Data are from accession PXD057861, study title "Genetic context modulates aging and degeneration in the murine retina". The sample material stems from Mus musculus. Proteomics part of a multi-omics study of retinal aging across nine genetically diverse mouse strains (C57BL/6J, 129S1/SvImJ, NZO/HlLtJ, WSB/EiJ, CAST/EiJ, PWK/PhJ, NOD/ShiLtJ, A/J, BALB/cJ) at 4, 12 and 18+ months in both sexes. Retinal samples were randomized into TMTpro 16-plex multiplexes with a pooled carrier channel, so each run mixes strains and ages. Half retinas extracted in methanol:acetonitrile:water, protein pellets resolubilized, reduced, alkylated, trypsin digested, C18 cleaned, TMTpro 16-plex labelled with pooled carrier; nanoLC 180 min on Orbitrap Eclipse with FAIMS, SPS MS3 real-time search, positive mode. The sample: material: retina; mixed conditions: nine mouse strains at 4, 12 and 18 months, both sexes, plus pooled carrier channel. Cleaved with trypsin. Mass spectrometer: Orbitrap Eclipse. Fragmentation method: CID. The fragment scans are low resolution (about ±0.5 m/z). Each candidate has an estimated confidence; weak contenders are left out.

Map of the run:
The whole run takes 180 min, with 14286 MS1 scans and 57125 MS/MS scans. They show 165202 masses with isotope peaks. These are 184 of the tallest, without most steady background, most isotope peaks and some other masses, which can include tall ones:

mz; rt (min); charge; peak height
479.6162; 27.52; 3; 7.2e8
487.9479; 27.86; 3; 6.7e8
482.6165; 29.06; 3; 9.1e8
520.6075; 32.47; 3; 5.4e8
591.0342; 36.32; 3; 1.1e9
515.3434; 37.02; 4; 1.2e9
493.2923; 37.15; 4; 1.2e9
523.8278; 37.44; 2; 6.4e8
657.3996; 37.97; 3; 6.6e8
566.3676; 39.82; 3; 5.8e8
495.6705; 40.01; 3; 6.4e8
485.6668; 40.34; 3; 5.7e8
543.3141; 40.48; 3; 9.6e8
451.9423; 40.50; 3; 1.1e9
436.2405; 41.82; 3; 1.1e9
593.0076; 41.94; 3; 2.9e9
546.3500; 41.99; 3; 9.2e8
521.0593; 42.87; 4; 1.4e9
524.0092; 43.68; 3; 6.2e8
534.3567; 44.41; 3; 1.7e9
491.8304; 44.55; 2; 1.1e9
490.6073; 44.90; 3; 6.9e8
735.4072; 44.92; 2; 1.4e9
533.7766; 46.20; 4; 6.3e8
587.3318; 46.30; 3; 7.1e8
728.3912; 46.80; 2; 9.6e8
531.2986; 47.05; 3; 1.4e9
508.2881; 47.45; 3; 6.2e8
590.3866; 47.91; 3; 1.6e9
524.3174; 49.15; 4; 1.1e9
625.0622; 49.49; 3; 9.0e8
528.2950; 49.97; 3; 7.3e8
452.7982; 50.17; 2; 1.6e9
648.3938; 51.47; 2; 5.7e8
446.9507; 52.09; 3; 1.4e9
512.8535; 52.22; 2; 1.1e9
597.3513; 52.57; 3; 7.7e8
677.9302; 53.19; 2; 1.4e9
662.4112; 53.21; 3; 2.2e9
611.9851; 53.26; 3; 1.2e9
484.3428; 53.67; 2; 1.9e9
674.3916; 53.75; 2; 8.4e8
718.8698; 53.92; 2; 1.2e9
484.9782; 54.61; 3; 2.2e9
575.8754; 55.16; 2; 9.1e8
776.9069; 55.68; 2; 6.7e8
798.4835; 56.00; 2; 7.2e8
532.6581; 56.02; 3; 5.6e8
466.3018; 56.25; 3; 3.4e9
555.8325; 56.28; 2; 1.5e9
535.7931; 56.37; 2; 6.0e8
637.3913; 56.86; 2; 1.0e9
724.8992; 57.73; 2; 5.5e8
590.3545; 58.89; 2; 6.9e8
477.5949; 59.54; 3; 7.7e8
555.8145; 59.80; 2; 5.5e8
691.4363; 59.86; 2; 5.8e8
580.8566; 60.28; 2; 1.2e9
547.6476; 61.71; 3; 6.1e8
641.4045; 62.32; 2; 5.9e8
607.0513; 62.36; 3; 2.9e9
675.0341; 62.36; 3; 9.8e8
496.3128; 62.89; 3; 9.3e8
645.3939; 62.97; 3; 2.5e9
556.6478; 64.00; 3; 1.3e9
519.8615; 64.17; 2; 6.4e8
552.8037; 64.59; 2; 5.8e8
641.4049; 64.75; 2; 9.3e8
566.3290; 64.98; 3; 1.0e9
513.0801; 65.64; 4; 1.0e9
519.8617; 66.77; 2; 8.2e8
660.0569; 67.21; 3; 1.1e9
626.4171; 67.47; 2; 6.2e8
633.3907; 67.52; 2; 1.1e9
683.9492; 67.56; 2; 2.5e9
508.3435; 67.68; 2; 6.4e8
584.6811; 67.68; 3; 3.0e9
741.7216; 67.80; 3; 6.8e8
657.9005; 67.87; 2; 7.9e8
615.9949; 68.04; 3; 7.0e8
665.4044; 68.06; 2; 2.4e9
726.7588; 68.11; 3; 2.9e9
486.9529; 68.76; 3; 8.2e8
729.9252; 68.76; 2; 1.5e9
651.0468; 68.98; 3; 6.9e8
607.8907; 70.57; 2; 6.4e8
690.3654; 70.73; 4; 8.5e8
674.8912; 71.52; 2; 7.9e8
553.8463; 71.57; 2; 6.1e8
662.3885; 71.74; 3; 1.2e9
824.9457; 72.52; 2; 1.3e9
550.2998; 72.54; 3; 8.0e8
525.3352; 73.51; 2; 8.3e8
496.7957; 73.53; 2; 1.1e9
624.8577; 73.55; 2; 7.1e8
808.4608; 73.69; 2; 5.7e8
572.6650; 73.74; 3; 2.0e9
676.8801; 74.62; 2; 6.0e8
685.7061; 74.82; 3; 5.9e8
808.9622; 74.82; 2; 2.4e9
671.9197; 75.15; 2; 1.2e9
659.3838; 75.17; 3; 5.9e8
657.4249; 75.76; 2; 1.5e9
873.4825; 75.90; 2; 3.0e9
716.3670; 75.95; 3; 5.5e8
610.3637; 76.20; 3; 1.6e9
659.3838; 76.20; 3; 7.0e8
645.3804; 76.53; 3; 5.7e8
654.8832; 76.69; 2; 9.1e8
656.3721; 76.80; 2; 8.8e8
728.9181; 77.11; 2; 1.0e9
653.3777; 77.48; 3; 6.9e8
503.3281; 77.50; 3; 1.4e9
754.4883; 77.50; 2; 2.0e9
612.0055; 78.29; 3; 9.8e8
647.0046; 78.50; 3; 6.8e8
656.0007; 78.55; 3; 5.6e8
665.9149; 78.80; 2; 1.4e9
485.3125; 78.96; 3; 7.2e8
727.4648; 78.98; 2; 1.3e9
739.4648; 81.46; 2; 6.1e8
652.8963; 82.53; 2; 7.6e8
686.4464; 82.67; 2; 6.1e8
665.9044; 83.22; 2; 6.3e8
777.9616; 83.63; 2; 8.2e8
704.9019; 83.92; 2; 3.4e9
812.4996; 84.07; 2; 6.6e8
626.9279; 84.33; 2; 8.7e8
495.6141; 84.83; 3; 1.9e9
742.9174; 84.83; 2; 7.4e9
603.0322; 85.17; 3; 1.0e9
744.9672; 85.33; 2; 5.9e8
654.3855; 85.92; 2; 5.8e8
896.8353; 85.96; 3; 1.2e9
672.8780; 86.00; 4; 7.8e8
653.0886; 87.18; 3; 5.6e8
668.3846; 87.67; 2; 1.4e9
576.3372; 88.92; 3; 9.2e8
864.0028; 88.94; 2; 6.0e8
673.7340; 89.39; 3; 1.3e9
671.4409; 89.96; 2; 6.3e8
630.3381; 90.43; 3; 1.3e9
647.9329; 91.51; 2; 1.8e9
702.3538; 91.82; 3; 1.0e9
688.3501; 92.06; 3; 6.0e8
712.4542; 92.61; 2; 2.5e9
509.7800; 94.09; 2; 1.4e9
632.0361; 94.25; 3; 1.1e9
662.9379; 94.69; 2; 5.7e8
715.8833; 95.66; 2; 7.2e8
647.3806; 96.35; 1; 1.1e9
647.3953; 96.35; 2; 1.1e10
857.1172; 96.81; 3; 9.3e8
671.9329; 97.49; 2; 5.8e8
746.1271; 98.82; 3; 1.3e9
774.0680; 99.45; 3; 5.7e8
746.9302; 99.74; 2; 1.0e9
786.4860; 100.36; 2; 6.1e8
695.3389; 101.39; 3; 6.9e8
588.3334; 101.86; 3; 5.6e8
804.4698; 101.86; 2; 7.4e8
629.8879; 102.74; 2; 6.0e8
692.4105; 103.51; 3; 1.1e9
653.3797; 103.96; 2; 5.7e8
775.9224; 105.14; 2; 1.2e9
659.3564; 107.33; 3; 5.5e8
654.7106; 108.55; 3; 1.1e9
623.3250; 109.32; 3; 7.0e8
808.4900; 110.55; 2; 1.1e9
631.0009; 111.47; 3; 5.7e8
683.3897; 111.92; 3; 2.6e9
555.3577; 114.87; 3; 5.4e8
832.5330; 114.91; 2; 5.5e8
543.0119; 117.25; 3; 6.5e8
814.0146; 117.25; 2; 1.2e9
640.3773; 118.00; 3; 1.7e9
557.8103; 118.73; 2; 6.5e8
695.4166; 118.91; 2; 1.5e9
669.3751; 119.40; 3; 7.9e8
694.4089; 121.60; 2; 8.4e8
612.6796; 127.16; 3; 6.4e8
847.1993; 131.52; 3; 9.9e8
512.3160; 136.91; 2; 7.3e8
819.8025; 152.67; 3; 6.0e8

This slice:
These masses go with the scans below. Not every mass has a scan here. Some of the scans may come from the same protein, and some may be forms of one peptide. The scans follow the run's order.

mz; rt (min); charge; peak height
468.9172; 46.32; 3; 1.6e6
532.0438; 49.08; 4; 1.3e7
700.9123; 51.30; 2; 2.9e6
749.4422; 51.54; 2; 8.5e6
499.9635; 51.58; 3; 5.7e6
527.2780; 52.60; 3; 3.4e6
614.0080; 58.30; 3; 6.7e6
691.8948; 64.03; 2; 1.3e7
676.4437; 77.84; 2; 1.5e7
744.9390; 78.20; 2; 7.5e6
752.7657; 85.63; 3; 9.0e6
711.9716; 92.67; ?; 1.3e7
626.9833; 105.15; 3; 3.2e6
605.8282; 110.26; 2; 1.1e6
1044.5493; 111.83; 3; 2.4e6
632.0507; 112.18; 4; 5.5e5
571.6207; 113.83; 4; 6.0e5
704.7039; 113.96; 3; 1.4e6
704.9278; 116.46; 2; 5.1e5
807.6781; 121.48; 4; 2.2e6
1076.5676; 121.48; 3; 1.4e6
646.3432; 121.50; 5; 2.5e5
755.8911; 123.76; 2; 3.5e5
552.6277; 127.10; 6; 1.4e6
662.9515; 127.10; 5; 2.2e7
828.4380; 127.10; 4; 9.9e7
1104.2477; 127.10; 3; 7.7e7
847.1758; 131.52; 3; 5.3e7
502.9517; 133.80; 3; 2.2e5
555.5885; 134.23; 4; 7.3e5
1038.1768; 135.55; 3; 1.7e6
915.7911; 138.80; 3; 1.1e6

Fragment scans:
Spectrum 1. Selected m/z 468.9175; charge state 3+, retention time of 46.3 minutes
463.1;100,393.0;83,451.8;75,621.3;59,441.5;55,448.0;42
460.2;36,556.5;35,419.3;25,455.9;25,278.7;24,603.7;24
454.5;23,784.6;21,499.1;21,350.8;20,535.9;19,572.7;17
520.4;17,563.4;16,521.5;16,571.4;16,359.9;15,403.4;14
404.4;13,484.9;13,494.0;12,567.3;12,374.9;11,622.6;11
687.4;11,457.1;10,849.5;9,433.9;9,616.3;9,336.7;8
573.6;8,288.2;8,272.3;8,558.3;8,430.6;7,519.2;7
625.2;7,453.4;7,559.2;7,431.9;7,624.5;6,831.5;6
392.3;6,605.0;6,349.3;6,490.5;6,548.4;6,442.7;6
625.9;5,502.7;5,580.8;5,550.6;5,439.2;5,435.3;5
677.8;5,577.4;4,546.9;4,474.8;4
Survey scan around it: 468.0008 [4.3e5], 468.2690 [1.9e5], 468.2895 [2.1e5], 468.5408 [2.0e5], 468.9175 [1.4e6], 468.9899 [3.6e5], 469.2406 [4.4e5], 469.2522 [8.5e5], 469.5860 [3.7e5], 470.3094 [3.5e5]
Interpreted peaks: y2 +PR 272.3, y3 +F 419.3, y4 +H 556.5, y4 2+ 278.7, y5 +M 687.4, y6 2+ +P 393.0, b1 +[TMTpro]-S 392.3, b3 +AG 520.4, b4 +T 621.3, b5 2+ +P 359.9, b6 +M 849.5, b7 2+ +H 494.0, b8 2+ +F 567.3, b9 2+ +P 616.3, b5-H2O 2+ 350.8, b6-H2O 831.5, b7-H2O 2+ 484.9, parent-H2O 3+ 463.1
Sequences that fit: {"[TMTpro]-SAGTPMHFPR": "firm"}
Protein: Retinal guanylyl cyclase 1 (Gucy2e, P52785)

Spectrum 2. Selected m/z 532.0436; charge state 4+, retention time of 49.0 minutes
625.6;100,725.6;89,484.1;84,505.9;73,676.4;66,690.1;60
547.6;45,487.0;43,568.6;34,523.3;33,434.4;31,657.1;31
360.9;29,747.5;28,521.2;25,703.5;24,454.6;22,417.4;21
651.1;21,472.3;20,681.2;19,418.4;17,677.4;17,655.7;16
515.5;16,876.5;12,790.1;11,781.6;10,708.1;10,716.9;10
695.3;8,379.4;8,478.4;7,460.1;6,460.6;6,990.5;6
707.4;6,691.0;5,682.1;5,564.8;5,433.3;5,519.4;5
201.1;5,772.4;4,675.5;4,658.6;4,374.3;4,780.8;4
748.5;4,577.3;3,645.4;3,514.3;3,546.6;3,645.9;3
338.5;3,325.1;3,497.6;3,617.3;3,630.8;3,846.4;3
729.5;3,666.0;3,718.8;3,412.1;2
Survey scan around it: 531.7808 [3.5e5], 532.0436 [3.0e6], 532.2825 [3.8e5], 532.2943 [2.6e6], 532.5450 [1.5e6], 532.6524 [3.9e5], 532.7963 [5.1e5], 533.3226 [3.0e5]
Interpreted peaks: y3 2+ +IK[TMTpro]R 360.9, y6 2+ +YHD 568.6, y6 3+ 379.4, y7 2+ +N 625.6, y7 3+ 417.4, y8 2+ +E 690.1, y9 2+ +A 725.6, y9 3+ 484.1, y10 2+ +E 790.1, y11 2+ +L 846.4, b1 +[TMTpro]-E 434.4, b2 +L 547.6, b3 +E 676.4, b4 +A 747.5, b5 +E 876.5, b6 +N 990.5, b8 2+ +YH 645.9, b4-H2O 729.5, a2 519.4, b6-H2O 2+ or y5 2+ 487.0, b9 2+ or y3-NH3 703.5, b3 M+1 677.4, b4 M+1 748.5
Sequences that fit: {"[TMTpro]-ELEAENYHDIK[TMTpro]R": "firm"}
Protein: Spectrin beta chain, non-erythrocytic 1 (Sptbn1, Q62261)

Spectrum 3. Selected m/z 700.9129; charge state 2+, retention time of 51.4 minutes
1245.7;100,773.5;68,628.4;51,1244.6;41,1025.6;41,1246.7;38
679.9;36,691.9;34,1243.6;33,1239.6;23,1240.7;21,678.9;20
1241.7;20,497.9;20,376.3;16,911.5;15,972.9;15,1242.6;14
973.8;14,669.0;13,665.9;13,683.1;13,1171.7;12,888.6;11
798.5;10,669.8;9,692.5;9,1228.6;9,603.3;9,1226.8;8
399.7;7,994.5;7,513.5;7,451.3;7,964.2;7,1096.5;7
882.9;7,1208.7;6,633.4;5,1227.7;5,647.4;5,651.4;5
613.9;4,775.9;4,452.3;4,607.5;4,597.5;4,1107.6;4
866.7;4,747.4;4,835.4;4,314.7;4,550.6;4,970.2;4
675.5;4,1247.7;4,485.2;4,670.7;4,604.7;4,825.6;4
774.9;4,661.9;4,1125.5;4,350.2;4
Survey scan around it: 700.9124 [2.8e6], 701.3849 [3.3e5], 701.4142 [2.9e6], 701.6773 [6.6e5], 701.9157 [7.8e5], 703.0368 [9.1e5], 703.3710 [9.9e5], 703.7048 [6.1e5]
Interpreted peaks: y5 603.3, y7 +AV 773.5, y8 +D 888.6, y9 +H 1025.6, b1 +[TMTpro]-A 376.3, b3 +HD 628.4, b5 +AV 798.5, b6 +L 911.5, b9 +TLT 1226.8, b7-H2O 994.5, b8-H2O 1107.6, b9-H2O 1208.7, parent-H2O 2+ 691.9, b9 M+1 1227.7
Sequences that fit: {"[TMTpro]-AHDAVLTLTR": "firm"}
Protein: Retinal guanylyl cyclase 1 (Gucy2e, P52785)

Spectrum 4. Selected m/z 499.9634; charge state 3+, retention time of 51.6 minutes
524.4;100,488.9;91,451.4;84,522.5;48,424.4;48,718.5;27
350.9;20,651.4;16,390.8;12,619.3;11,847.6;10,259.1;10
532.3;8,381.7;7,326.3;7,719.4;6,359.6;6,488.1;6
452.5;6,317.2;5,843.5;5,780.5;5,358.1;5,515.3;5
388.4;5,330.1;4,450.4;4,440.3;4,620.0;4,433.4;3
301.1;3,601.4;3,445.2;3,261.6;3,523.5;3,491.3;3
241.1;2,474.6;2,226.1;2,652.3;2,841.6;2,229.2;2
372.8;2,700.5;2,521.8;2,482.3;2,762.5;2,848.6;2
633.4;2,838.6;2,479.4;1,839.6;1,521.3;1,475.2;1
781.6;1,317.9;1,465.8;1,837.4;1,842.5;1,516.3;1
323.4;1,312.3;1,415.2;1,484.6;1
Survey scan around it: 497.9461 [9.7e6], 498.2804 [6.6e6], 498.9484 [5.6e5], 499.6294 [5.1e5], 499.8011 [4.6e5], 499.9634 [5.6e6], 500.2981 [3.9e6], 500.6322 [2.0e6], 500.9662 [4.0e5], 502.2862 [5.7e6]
Interpreted peaks: y1 +K[TMTpro] 451.4, y2 +A 522.5, y3 +E 651.4, y3 2+ 326.3, y4 +E 780.5, y4 2+ 390.8, y5 2+ +V 440.3, b2 +[TMTpro]-QV 532.3, b3 +S 619.3, b4 +V 718.5, b5 +E 847.6, b5 2+ 424.4, b6 2+ +E 488.9, b7 2+ +A 524.4, b3-H2O 601.4, b4-H2O 2+ 350.9, y1 M+1 452.5, y2 M+1 523.5, y3 M+1 652.3, b4 M+1 719.4, y4 M+1 781.6, b5 M+1 848.6
Sequences that fit: {"[TMTpro]-QVSVEEAK[TMTpro]": "firm"}
Protein: Ras-related protein Ral-A (Rala, P63321)

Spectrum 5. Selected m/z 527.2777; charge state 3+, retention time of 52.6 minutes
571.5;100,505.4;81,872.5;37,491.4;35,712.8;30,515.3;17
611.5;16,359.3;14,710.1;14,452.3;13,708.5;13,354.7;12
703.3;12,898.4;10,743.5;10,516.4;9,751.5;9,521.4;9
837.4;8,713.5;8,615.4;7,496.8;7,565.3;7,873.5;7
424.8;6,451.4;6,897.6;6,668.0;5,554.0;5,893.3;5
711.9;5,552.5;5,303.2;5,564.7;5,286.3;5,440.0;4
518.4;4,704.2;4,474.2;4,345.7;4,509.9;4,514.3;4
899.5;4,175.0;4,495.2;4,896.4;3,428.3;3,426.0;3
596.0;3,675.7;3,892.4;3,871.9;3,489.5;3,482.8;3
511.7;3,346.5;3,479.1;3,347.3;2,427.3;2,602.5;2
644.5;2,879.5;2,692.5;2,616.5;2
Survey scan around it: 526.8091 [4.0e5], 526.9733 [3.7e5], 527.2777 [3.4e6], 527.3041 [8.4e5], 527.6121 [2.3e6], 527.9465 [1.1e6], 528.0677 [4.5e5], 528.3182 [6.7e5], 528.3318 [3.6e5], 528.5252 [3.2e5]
Interpreted peaks: y3 +LAR 359.3, y5 +PD 571.5, y5 2+ 286.3, y6 +H 708.5, y6 2+ 354.7, y7 +E 837.4, b1 +[TMTpro]-F 452.3, b2 +Y 615.4, b3 +Q 743.5, b4 +E 872.5, b5 2+ +H 505.4, b7 2+ +PD 611.5, b8 2+ +L 668.0, b9 2+ +A 703.3, parent-H2O 3+ 521.4, b2 M+1 616.5, b4 M+1 873.5
Sequences that fit: {"[TMTpro]-FYQEHPDLAR": "firm"}
Protein: Probable ATP-dependent RNA helicase DDX5 (Ddx5, Q61656)

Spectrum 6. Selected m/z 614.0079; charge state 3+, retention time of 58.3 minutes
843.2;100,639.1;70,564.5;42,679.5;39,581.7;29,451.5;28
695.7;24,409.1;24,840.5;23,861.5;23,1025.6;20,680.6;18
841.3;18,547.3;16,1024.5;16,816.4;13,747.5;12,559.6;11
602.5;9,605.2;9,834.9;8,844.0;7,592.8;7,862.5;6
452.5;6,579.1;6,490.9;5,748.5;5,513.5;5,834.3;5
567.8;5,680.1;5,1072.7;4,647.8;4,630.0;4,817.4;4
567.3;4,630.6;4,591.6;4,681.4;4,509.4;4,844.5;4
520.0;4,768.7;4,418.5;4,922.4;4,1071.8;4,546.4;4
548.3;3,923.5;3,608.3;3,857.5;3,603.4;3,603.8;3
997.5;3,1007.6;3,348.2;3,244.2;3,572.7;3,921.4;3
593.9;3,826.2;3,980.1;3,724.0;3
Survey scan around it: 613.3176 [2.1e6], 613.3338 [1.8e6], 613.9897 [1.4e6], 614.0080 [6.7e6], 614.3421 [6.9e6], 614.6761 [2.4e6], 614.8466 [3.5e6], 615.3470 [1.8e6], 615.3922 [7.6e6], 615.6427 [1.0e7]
Interpreted peaks: y1 +K[TMTpro] 451.5, y2 +I 564.5, y3 +D 679.5, y4 +H 816.4, y4 2+ 409.1, b1 +[TMTpro]-L 418.5, b4 +EAE 747.5, b5 +N 861.5, b6 +Y 1024.5, b7 2+ +H 581.7, b8 2+ +D 639.1, b9 2+ +I 695.7, y2-H2O 546.4, y6 2+ or b2 547.3, y1 M+1 452.5, b4 M+1 748.5, y4 M+1 817.4, b5 M+1 862.5
Sequences that fit: {"[TMTpro]-LEAENYHDIK[TMTpro]": "firm"}
Protein: Spectrin beta chain, non-erythrocytic 1 (Sptbn1, Q62261)

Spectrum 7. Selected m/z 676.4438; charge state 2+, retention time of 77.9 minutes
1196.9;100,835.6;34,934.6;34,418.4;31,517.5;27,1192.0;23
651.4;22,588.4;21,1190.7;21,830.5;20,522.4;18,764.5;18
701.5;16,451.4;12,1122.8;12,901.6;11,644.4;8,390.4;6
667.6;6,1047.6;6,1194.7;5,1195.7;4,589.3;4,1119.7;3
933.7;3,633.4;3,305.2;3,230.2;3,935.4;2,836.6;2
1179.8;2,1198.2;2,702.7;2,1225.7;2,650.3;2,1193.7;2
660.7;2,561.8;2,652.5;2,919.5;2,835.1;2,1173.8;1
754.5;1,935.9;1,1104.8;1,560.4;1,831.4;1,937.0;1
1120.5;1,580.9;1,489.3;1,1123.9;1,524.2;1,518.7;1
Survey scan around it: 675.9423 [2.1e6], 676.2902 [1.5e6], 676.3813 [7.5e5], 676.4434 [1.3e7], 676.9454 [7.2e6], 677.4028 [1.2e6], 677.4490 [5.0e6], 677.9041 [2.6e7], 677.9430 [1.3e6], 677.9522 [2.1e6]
Interpreted peaks: y1 +K[TMTpro] 451.4, y2 +A 522.4, y3 +E 651.4, y4 +I 764.5, y5 +A 835.6, y6 +V 934.6, b2 +[TMTpro]-LV 517.5, b3 +A 588.4, b4 +I 701.5, b5 +E 830.5, b6 +A 901.6, y3-H2O 633.4, a1 390.4, a3 560.4, b1 or y5 2+ 418.4, parent-H2O 2+ 667.6, b3 M+1 589.3, y3 M+1 652.5, b4 M+1 702.7, b5 M+1 831.4, y5 M+1 836.6
Sequences that fit: {"[TMTpro]-LVAIEAK[TMTpro]": "firm"}
Protein: Spectrin beta chain, non-erythrocytic 1 (Sptbn1, Q62261)

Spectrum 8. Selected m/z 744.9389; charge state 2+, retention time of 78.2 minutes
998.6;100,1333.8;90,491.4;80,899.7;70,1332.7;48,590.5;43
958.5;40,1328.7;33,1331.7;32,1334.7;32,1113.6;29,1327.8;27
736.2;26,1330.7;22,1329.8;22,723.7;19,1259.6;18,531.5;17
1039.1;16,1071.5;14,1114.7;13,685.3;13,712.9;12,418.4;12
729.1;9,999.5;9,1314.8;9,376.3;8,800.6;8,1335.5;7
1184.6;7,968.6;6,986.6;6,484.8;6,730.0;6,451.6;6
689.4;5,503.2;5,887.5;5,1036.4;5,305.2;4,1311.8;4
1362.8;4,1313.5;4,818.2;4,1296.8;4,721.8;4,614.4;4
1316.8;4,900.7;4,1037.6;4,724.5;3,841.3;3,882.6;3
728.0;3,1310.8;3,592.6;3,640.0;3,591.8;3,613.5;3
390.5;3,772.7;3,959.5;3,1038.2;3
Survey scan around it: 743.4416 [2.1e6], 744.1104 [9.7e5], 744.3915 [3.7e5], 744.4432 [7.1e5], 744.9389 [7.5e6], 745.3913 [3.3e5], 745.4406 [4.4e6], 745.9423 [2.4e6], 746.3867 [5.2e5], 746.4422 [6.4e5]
Interpreted peaks: y4 503.2, y6 +SV 689.4, y8 +PL 899.7, y9 +V 998.6, y10 +D 1113.6, b1 +[TMTpro]-A 376.3, b2 +D 491.4, b3 +V 590.5, b5 +PL 800.6, b6 +S 887.5, b7 +V 986.6, b10 +QSL 1314.8, y8-NH3 882.6, b7-H2O 968.6, b9-NH3 1184.6, b10-H2O 1296.8, parent-H2O 2+ 736.2, y8 M+1 900.7, y9 M+1 999.5
Sequences that fit: {"[TMTpro]-ADVPLSVQSLR": "firm"}
Protein: BBSome complex member BBS1 (Bbs1, Q3V3N7)

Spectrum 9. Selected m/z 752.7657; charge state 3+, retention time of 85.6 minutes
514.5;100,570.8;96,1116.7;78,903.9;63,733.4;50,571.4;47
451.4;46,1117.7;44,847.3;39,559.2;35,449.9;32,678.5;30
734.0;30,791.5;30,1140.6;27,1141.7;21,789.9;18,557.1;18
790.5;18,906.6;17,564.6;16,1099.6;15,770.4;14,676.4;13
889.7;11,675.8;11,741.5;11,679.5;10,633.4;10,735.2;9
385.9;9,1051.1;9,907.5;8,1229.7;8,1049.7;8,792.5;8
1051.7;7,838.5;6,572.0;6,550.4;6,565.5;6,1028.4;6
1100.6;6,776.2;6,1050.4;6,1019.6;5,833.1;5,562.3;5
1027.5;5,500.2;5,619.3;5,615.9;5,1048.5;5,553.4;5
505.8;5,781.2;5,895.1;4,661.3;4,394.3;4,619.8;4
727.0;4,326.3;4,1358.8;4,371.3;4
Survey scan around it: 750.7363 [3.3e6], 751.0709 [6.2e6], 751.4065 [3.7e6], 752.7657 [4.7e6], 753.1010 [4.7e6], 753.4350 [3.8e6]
Interpreted peaks: y1 +K[TMTpro] 451.4, y2 +L 564.6, y3 +N 678.5, y4 +L 791.5, y5 +D 906.6, y6 +L 1019.6, y7 +P 1116.7, y7 2+ 559.2, y8 +L 1229.7, y9 +E 1358.8, b3 +[TMTpro]-AQE 633.4, b4 +H 770.4, b4 2+ 385.9, b5 2+ +Q 449.9, b6 +E 1027.5, b6 2+ 514.5, b7 +L 1140.6, b7 2+ 570.8, b8 2+ +P 619.3, b9 2+ +L 675.8, b10 2+ +D 733.4, b11 2+ +L 789.9, b12 2+ +N 847.3, b13 2+ +L 903.9, y5-NH3 889.7, y2 M+1 565.5, y3 M+1 679.5, y4 M+1 792.5, y5 M+1 907.5, y7 M+1 1117.7, b7 M+1 1141.7
Sequences that fit: {"[TMTpro]-AQEHQELPLDLNLK[TMTpro]": "firm"}
Protein: Retinal guanylyl cyclase 1 (Gucy2e, P52785)

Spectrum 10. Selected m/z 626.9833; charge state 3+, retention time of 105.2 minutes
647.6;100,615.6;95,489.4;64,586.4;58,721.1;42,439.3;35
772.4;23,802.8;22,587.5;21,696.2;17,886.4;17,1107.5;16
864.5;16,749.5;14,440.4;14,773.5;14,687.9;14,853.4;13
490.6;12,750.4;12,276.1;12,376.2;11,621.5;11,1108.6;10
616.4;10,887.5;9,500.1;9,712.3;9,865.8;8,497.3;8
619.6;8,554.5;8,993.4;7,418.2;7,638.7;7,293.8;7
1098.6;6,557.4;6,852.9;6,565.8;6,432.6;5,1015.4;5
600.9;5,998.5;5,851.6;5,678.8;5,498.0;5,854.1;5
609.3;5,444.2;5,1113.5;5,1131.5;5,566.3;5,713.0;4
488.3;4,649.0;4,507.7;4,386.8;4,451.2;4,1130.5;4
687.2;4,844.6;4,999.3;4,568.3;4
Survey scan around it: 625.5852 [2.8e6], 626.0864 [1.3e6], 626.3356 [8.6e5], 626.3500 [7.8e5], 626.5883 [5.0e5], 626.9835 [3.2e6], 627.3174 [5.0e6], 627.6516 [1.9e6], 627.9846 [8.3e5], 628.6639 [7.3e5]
Interpreted peaks: y2 +TR 276.1, y3 +Y 439.3, y5 +WF 772.4, y5 2+ 386.8, y6 +N 886.4, y7 +E 1015.4, y8 +D 1130.5, y8 2+ 565.8, y10 2+ +PY 696.2, b1 +[TMTpro]-L 418.2, b2 +A 489.4, b4 +PY 749.5, b5 +D 864.5, b6 +E 993.4, b6 2+ 497.3, b7 +N 1107.5, b7 2+ 554.5, b9 2+ +WF 721.1, b10 2+ +Y 802.8, b11 2+ +T 853.4, y7-NH3 998.5, y8-NH3 1113.5, b6-H2O 2+ 488.3, b3 or y4 586.4, b8 2+ or y9 2+ 647.6, y3 M+1 440.4, b2 M+1 490.6, y5 M+1 773.5, y6 M+1 887.5, y7-NH3 M+1 999.3, b7 M+1 1108.6
Sequences that fit: {"[TMTpro]-LAPYDENWFYTR": "firm"}
Protein: Small ribosomal subunit protein eS19 (Rps19, Q9CZX8)

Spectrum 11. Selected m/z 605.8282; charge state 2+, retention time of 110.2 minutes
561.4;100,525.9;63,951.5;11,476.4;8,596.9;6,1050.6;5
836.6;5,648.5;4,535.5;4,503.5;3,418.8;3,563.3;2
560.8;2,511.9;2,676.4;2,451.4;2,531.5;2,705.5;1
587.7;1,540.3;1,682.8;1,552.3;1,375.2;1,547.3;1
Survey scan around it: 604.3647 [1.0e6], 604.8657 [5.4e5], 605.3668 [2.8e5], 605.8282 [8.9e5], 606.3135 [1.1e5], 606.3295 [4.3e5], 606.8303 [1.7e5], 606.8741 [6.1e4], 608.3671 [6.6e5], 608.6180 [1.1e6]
Interpreted peaks: y6 563.3, b2 +[TMTpro]-MV 535.5, b3 +I 648.5, b4 +G 705.5, b5 +M 836.6, b6 +D 951.5, b7 +V 1050.6, parent-H2O 2+ 596.9
Sequences that fit: {"[TMTpro]-MVIGMDVAA": "good"}
Protein: Gamma-enolase (Eno2, P17183)

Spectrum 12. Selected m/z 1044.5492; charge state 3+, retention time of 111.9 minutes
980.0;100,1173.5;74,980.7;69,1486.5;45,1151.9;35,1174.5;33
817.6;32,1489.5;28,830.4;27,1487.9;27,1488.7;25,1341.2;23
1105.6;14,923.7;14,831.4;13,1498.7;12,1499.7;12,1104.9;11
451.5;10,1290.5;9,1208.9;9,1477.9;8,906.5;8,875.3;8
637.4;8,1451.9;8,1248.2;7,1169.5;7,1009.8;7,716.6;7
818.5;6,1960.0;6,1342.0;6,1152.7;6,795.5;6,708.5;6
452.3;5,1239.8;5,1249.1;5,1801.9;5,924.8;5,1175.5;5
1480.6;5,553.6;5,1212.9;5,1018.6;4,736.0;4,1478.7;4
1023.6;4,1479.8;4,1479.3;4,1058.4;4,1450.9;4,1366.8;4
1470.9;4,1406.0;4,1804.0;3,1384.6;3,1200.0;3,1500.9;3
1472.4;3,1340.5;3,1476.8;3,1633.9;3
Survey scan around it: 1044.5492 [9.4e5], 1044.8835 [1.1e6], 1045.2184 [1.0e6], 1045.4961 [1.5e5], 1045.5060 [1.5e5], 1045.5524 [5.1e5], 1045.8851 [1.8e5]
Interpreted peaks: y1 +K[TMTpro] 451.5, y2 +W 637.4, y3 +A 708.5, y4 +S 795.5, y5 +Q 923.7, y7 +K[TMTpro]D 1470.9, y8 +Y 1633.9, y8 2+ 817.6, y9 2+ +D 875.3, y11 2+ +PL 980.0, y14 2+ +PMD 1151.9, y15 2+ +N 1208.9, y16 2+ +Y 1290.5, b1 +[TMTpro]-F 452.3, b4 +TYN 830.4, b6 +PM 1058.4, b7 +D 1173.5, b10 +PLD 1498.7, b13 2+ +YK[TMTpro]D 1104.9, b16 2+ +QSA 1248.2, y5-NH3 906.5, b10-H2O 1480.6, y5 M+1 924.8, b7 M+1 1174.5, b10 M+1 1499.7
Sequences that fit: {"[TMTpro]-FTYNPMDPLDYK[TMTpro]DQSAWK[TMTpro]": "firm"}
Protein: Cone-rod homeobox protein (Crx, O54751)

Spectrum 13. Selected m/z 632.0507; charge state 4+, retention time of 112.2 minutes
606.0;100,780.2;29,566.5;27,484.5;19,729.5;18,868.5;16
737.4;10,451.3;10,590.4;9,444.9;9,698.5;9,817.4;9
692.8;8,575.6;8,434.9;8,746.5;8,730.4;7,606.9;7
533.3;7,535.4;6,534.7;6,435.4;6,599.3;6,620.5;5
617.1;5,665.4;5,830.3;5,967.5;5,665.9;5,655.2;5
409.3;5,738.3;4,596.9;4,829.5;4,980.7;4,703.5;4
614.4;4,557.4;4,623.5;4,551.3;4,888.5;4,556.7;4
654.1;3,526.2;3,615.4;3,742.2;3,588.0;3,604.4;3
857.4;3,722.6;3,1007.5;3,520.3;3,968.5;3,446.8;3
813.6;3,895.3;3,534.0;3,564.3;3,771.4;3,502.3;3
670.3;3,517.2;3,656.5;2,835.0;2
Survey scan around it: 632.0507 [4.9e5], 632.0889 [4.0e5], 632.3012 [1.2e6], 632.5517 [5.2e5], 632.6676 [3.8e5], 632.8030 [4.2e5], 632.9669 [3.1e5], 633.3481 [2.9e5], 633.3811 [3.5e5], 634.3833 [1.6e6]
Interpreted peaks: y3 +FLR 435.4, y4 +M 566.5, y5 +Y 729.5, y13 2+ 780.2, b4 737.4, b5 +M 868.5, b6 +V 967.5, b6 2+ 484.5, b3-H2O 590.4, y5 M+1 730.4, b4 M+1 738.3, b6 M+1 968.5
Sequences that fit: {"[TMTpro]-DMGEMVTQGQTDAQYMFLR": "firm"}
Protein: Spectrin beta chain, non-erythrocytic 1 (Sptbn1, Q62261)

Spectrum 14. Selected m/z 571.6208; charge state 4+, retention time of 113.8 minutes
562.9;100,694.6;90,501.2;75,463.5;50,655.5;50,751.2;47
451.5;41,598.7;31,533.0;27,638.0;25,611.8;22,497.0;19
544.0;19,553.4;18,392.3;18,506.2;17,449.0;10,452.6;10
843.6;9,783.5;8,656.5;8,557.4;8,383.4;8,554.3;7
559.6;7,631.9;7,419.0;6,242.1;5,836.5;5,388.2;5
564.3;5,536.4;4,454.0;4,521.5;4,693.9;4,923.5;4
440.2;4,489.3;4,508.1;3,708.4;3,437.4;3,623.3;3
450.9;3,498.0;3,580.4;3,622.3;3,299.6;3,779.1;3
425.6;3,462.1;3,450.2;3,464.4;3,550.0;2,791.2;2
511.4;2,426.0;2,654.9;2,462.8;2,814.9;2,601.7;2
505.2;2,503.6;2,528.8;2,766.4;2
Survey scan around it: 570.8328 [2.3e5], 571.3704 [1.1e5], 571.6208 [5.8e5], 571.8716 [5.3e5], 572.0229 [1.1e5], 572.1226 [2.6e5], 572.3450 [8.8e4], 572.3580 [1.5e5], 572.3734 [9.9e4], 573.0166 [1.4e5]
Interpreted peaks: y1 +K[TMTpro] 451.5, y2 +F 598.7, y3 +G 655.5, y4 +Q 783.5, y5 2+ +I 449.0, b4 2+ 533.0, b6 2+ +PL 638.0, b7 2+ +I 694.6, b8 2+ +I 751.2, b10 2+ +QG 843.6, a1 or y4 2+ 392.3, y1 M+1 452.6, y3 M+1 656.5
Sequences that fit: {"[TMTpro]-DK[TMTpro]VIPLIIQGFK[TMTpro]": "firm"}
Protein: Selenide, water dikinase 1 (Sephs1, Q8BH69)

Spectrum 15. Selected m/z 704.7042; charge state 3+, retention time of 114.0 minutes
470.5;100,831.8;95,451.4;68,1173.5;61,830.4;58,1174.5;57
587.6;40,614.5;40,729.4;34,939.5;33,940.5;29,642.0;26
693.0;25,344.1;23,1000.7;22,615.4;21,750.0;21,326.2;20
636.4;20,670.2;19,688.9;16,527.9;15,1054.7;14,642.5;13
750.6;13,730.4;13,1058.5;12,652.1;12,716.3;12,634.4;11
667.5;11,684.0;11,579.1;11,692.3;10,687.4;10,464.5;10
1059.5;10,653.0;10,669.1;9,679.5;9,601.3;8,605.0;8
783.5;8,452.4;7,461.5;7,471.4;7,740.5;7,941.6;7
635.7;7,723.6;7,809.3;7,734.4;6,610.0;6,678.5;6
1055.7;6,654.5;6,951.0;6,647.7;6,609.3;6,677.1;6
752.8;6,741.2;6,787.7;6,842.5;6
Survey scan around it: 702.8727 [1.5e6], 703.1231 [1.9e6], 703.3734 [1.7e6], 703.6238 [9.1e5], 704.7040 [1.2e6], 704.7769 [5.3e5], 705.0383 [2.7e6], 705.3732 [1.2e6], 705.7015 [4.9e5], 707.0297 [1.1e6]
Relative to scan 12, this peptide measures about 1019.53 Da lighter. The peaks in common include that scan's b4, b6, b7 and y1. Moved by the same mass, divided by the ion's charge: scan 12's y8 to 614.5 (y2 here), y11 2+ to 470.5 (y5 2+ here), y14 2+ to 642.0 (y8 2+ here).
Interpreted peaks: y1 +K[TMTpro] 451.4, y2 +Y 614.5, y3 +D 729.4, y4 +L 842.5, y5 +P 939.5, y5 2+ 470.5, y6 +D 1054.7, y6 2+ 527.9, y8 2+ +PM 642.0, b3 +[TMTpro]-FTY 716.3, b4 +N 830.4, b6 +PM 1058.5, b7 +D 1173.5, b7 2+ 587.6, b9 2+ +PL 692.3, b10 2+ +D 750.0, b11 2+ +Y 831.8, y2 M+1 615.4, y3 M+1 730.4, y6 M+1 1055.7, b6 M+1 1059.5
Sequences that fit: {"[TMTpro]-FTYNPMDPLDYK[TMTpro]": "firm"}
Protein: Cone-rod homeobox protein (Crx, O54751)

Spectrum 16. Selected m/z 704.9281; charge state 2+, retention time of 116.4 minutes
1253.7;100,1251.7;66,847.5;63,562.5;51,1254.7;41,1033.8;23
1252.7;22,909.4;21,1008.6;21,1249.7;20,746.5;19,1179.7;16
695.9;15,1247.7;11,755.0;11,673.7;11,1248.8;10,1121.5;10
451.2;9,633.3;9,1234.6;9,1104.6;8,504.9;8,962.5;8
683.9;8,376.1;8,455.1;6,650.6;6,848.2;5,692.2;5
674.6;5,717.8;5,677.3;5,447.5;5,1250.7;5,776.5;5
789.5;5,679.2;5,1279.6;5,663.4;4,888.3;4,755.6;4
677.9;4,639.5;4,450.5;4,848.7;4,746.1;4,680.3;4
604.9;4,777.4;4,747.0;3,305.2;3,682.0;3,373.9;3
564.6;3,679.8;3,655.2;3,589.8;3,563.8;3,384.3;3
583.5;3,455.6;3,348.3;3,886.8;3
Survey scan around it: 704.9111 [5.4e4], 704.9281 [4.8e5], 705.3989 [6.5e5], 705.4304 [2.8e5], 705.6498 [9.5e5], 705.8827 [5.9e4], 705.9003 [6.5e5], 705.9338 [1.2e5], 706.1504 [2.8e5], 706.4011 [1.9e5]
Interpreted peaks: y5 663.4, y6 +L 776.5, y7 +A 847.5, y8 +D 962.5, y9 +A 1033.8, b1 +[TMTpro]-A 376.1, b3 +AD 562.5, b4 +A 633.3, b5 +L 746.5, b6 +Y 909.4, b7 +V 1008.6, b8 +L 1121.5, b9 +L 1234.6, y3-NH3 384.3, b8-NH3 1104.6, a1 348.3, parent-H2O 2+ 695.9
Sequences that fit: {"[TMTpro]-AADALYVLLR": "firm"}
Protein: Retinal guanylyl cyclase 1 (Gucy2e, P52785)

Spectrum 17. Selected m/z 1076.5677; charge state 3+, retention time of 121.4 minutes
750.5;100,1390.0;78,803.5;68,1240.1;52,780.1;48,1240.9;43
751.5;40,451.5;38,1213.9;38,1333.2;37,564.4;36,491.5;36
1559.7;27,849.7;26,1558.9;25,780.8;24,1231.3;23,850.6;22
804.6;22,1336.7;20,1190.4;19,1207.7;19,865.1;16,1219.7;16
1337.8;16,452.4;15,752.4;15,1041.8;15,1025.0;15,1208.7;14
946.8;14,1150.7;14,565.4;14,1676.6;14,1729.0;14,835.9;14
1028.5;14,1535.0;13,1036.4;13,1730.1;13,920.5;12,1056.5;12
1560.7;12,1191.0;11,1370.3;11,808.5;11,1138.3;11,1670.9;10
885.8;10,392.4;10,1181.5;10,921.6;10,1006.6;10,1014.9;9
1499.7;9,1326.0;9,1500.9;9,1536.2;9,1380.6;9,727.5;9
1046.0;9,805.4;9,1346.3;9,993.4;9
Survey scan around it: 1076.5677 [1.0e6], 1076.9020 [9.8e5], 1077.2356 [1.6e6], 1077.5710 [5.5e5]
Interpreted peaks: y1 +K[TMTpro] 451.5, y2 +L 564.4, y3 +W 750.5, y4 +V 849.7, y6 +DW 1150.7, y7 +G 1207.7, y8 +E 1336.7, y9 +Y 1499.7, y11 2+ +GL 835.9, y15 2+ 1036.4, b1 +[TMTpro]-S 392.4, b2 +V 491.5, b5 +PSQ 803.5, b7 +PQ 1028.5, b12 1558.9, b12 2+ 780.1, b13 2+ +G 808.5, b14 +L 1729.0, b14 2+ 865.1, b15 2+ +Y 946.8, b19 2+ 1190.4, b20 2+ +V 1240.1, y1 M+1 452.4, y2 M+1 565.4, y3 M+1 751.5, b5 M+1 804.6, y7 M+1 1208.7, y8 M+1 1337.8, b12 M+1 1559.7, b14 M+1 1730.1
Sequences that fit: {"[TMTpro]-SVPSQPQESTNVGLYEGDWVWLK[TMTpro]": "firm"}
Protein: Retinal guanylyl cyclase 1 (Gucy2e, P52785)

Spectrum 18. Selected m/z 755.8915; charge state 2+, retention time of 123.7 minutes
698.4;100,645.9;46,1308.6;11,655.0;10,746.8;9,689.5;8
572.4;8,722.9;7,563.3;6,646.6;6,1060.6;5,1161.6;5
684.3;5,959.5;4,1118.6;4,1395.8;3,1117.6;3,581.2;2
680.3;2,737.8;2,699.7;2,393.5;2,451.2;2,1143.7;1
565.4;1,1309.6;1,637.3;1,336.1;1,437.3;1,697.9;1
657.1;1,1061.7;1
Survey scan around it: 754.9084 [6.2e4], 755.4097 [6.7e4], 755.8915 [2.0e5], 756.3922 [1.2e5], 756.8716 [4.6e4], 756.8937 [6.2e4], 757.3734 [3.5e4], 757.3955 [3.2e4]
Interpreted peaks: y4 451.2, b6 959.5, b7 +T 1060.6, b8 +T 1161.6, b9 +F 1308.6, b10 +S 1395.8, parent-H2O 2+ 746.8, b7 M+1 1061.7, b9 M+1 1309.6
Sequences that fit: {"[TMTpro]-GYSFSLTTFSP": "good"}
Protein: Proteasome subunit alpha type-2 (Psma2, P49722)

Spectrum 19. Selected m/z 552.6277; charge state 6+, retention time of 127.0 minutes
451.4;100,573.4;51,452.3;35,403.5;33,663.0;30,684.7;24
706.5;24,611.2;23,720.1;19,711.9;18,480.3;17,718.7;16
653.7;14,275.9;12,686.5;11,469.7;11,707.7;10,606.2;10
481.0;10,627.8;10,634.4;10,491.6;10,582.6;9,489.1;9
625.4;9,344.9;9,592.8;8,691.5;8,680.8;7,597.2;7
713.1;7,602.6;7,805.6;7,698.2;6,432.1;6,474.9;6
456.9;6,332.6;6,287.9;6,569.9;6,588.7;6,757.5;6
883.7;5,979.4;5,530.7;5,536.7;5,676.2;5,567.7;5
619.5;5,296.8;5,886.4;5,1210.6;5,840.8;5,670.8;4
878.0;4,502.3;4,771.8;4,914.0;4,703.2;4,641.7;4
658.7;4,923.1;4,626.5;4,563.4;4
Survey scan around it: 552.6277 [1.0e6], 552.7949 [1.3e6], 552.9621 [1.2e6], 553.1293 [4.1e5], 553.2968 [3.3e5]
Interpreted peaks: y1 +K[TMTpro] 451.4, y2 2+ +V 275.9, y6 2+ 489.1, y10 2+ 718.7, b2 +[TMTpro]-DA 491.6, b4 +TN 706.5, b5 +V 805.6, b5 2+ 403.5, b9 2+ 582.6, b11 2+ +GF 684.7, b12 2+ +A 720.1, y1 M+1 452.3
Sequences that fit: {"[TMTpro]-DATNVGDEGGFAPNILENSEALELVK[TMTpro]": "good"}
Protein: Gamma-enolase (Eno2, P17183)

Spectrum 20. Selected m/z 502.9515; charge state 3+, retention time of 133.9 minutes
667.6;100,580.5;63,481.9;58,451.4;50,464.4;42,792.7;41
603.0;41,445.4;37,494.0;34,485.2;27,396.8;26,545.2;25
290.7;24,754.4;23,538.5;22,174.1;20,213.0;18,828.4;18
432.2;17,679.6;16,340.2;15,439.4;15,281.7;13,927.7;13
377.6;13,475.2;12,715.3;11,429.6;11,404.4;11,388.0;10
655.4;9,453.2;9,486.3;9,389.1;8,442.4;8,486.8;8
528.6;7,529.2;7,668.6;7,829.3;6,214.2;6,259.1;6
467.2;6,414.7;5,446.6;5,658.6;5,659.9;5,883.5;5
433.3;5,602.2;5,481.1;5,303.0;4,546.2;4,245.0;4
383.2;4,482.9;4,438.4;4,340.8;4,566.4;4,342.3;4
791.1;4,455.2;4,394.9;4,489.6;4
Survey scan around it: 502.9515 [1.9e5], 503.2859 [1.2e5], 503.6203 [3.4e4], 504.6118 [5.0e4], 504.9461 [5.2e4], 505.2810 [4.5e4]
Interpreted peaks: y1 +K[TMTpro] 451.4, y2 +E 580.5, y2 2+ 290.7, y3 +V 679.6, y4 +L 792.7, y6 2+ +GI 481.9, y7 2+ +I 538.5, y8 2+ +E 603.0, y9 2+ +E 667.6, b1 +[Acetyl]-M 174.1, b3 +EE 432.2, b4 +I 545.2, b5 +G 602.2, b6 +I 715.3, b7 +L 828.4, b8 +V 927.7, b8 2+ 464.4, b3 M+1 433.3, b4 M+1 546.2, b7 M+1 829.3
Sequences that fit: {"[Acetyl]-MEEIGILVEK[TMTpro]": "firm"}
Protein: 26S proteasome regulatory subunit 6B (Psmc4, P54775)

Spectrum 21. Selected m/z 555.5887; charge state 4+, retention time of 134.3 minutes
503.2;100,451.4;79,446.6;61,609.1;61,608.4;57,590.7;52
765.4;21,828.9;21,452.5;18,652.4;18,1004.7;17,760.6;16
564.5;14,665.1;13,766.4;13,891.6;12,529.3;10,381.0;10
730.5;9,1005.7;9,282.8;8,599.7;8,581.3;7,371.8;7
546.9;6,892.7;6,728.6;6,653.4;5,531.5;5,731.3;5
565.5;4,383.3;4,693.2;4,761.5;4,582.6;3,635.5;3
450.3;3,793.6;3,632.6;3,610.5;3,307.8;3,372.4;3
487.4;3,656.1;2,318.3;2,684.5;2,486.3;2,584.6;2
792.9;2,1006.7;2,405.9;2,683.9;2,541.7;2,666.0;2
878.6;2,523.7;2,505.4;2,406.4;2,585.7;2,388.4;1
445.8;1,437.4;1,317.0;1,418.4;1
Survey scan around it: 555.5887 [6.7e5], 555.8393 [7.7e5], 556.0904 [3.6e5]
Interpreted peaks: y1 +K[TMTpro] 451.4, y2 +L 564.5, y2 2+ 282.8, y3 +A 635.5, y3 2+ 318.3, y9 2+ 608.4, y10 2+ +L 665.1, y11 2+ +M 730.5, b1 +[TMTpro]-L 418.4, b2 +L 531.5, b3 +T 632.6, b4 +Q 760.6, b4 2+ 381.0, b5 +M 891.6, b5 2+ 446.6, b6 +L 1004.7, b11 2+ 728.6, b13 2+ +EA 828.9, b6 2+ or y7-NH3 2+ 503.2, y1 M+1 452.5, y2 M+1 565.5, b4 M+1 761.5, b6 M+1 1005.7
Sequences that fit: {"[TMTpro]-LLTQMLPPSVAEALK[TMTpro]": "firm"}
Protein: Retinal guanylyl cyclase 1 (Gucy2e, P52785)

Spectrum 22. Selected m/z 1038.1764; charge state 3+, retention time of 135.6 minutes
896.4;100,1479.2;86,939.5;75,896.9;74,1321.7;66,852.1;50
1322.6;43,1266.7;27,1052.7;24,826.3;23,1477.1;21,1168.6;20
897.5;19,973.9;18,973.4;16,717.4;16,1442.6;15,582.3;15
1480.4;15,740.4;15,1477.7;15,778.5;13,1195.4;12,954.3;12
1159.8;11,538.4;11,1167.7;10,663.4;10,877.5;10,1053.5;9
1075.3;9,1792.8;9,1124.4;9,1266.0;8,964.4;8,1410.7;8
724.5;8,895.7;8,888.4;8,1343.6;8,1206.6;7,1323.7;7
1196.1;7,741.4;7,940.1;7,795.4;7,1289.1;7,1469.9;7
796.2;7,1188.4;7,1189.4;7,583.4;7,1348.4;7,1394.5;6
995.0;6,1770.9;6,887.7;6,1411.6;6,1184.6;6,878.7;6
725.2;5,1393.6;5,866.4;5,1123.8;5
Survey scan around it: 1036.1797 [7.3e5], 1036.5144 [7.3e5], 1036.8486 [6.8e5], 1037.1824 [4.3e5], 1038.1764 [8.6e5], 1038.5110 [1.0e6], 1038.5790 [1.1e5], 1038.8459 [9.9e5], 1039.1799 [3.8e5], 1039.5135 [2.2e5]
Interpreted peaks: y2 +SK[TMTpro] 538.4, y3 +W 724.5, y4 +A 795.4, y5 +A 866.4, y6 +W 1052.7, y7 +D 1167.7, y12 2+ 896.4, y13 2+ +D 954.3, y15 2+ +IE 1075.3, y19 2+ 1266.0, b2 +[TMTpro]-NY 582.3, b4 +PV 778.5, b5 +V 877.5, b8 +SIE 1206.6, b9 +D 1321.7, b14 2+ 973.9, b16 2+ +DW 1124.4, b17 2+ +A 1159.8, b18 2+ +A 1195.4, b6 or b14-H2O 2+ 964.4, b2 M+1 583.4, y6 M+1 1053.5, b9 M+1 1322.6
Sequences that fit: {"[TMTpro]-NYPVVSIEDPFDQDDWAAWSK[TMTpro] with a sodium ion in place of a proton (+21.982 Da) (unlocalised)": "good"}
Protein: Gamma-enolase (Eno2, P17183)

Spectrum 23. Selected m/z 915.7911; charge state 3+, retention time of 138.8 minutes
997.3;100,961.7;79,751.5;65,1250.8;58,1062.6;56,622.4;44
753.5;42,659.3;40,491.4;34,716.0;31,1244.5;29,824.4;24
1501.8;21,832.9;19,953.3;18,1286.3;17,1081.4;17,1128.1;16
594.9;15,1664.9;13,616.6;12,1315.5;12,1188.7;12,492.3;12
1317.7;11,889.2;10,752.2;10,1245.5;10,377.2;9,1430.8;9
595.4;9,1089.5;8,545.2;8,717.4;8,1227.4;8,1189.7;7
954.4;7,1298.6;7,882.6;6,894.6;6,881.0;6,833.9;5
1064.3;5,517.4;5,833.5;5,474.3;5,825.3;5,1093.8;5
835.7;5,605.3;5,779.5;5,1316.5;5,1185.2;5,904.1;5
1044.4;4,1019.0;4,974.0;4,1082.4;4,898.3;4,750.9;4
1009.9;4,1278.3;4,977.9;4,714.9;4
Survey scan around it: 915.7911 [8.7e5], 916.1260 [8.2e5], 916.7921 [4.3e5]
Interpreted peaks: y3 +MAR 377.2, y4 +N 491.4, y6 +MM 753.5, y7 +A 824.4, y8 +E 953.3, y9 +Q 1081.4, y10 +Y 1244.5, y11 +A 1315.5, y12 2+ +L 714.9, y13 2+ +E 779.5, b2 +[TMTpro]-LV 517.4, b3 +V 616.6, b4 +T 717.4, b7 +QED 1089.5, b8 +V 1188.7, b8 2+ 594.9, b9 +E 1317.7, b9 2+ 659.3, b10 +L 1430.8, b10 2+ 716.0, b11 +A 1501.8, b11 2+ 751.5, b12 +Y 1664.9, b12 2+ 832.9, b14 2+ +QE 961.7, b15 2+ +A 997.3, b16 2+ +M 1062.6, b17 2+ +M 1128.1, b18 2+ +N 1185.2, b19 2+ +M 1250.8, b20 2+ +A 1286.3, y4-NH3 474.3, y5-NH3 605.3, y9-NH3 1064.3, y11-NH3 1298.6, y5 or y10 2+ 622.4, y4 M+1 492.3, y7 M+1 825.3, y8 M+1 954.4, y9 M+1 1082.4, b8 M+1 1189.7, y10 M+1 1245.5, y11 M+1 1316.5
Sequences that fit: {"[TMTpro]-LVVTQEDVELAYQEAMMNMAR": "firm"}
Protein: Selenide, water dikinase 1 (Sephs1, Q8BH69)

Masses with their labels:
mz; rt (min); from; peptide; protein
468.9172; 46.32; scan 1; [TMTpro]-SAGTPMHFPR; Gucy2e
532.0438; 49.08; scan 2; [TMTpro]-ELEAENYHDIK[TMTpro]R; Sptbn1
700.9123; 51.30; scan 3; [TMTpro]-AHDAVLTLTR; Gucy2e
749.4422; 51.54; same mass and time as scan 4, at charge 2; [TMTpro]-QVSVEEAK[TMTpro]; Rala
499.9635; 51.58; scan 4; [TMTpro]-QVSVEEAK[TMTpro]; Rala
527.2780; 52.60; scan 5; [TMTpro]-FYQEHPDLAR; Ddx5
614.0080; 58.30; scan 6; [TMTpro]-LEAENYHDIK[TMTpro]; Sptbn1
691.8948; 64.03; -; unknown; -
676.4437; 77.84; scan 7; [TMTpro]-LVAIEAK[TMTpro]; Sptbn1
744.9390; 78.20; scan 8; [TMTpro]-ADVPLSVQSLR; Bbs1
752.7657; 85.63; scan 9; [TMTpro]-AQEHQELPLDLNLK[TMTpro]; Gucy2e
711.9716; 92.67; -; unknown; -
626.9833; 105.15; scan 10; [TMTpro]-LAPYDENWFYTR; Rps19
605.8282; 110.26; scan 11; [TMTpro]-MVIGMDVAA; Eno2
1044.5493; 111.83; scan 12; [TMTpro]-FTYNPMDPLDYK[TMTpro]DQSAWK[TMTpro]; Crx
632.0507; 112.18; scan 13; [TMTpro]-DMGEMVTQGQTDAQYMFLR; Sptbn1
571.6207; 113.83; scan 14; [TMTpro]-DK[TMTpro]VIPLIIQGFK[TMTpro]; Sephs1
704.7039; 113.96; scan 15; [TMTpro]-FTYNPMDPLDYK[TMTpro]; Crx
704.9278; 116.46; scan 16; [TMTpro]-AADALYVLLR; Gucy2e
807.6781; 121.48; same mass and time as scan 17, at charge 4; [TMTpro]-SVPSQPQESTNVGLYEGDWVWLK[TMTpro]; Gucy2e
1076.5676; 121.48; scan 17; [TMTpro]-SVPSQPQESTNVGLYEGDWVWLK[TMTpro]; Gucy2e
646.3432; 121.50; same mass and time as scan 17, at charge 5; [TMTpro]-SVPSQPQESTNVGLYEGDWVWLK[TMTpro]; Gucy2e
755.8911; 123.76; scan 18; [TMTpro]-GYSFSLTTFSP; Psma2
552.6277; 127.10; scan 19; [TMTpro]-DATNVGDEGGFAPNILENSEALELVK[TMTpro]; Eno2
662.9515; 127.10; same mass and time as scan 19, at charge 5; [TMTpro]-DATNVGDEGGFAPNILENSEALELVK[TMTpro]; Eno2
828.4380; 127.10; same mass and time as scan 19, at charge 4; [TMTpro]-DATNVGDEGGFAPNILENSEALELVK[TMTpro]; Eno2
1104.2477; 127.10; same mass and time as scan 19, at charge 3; [TMTpro]-DATNVGDEGGFAPNILENSEALELVK[TMTpro]; Eno2
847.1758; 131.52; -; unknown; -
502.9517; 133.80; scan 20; [Acetyl]-MEEIGILVEK[TMTpro]; Psmc4
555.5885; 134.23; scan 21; [TMTpro]-LLTQMLPPSVAEALK[TMTpro]; Gucy2e
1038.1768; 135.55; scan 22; [TMTpro]-NYPVVSIEDPFDQDDWAAWSK[TMTpro] plus a sodium ion in place of a proton (+21.982 Da), site not determined; Eno2
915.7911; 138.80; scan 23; [TMTpro]-LVVTQEDVELAYQEAMMNMAR; Sephs1

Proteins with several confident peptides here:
- Scans 1, 3, 9, 16, 17 and 21: 6 peptides of Retinal guanylyl cyclase 1 (Gucy2e, P52785). These scans cover residues 171-180, 307-316, 331-344, 432-441, 544-566 and 855-869 of its 1108 residues.
- Scans 2, 6, 7 and 13: 4 peptides of Spectrin beta chain, non-erythrocytic 1 (Sptbn1, Q62261). These scans cover residues 487-498, 1005-1011 and 1123-1141 of its 2363 residues.
- Scans 11, 19 and 22: 3 peptides of Gamma-enolase (Eno2, P17183). These scans cover residues 203-228, 240-248 and 286-306 of its 434 residues.
- Scans 12 and 15: 2 peptides of Cone-rod homeobox protein (Crx, O54751). These scans cover residues 278-295 of its 299 residues.
- Scans 14 and 23: 2 peptides of Selenide, water dikinase 1 (Sephs1, Q8BH69). These scans cover residues 138-149 and 226-246 of its 392 residues.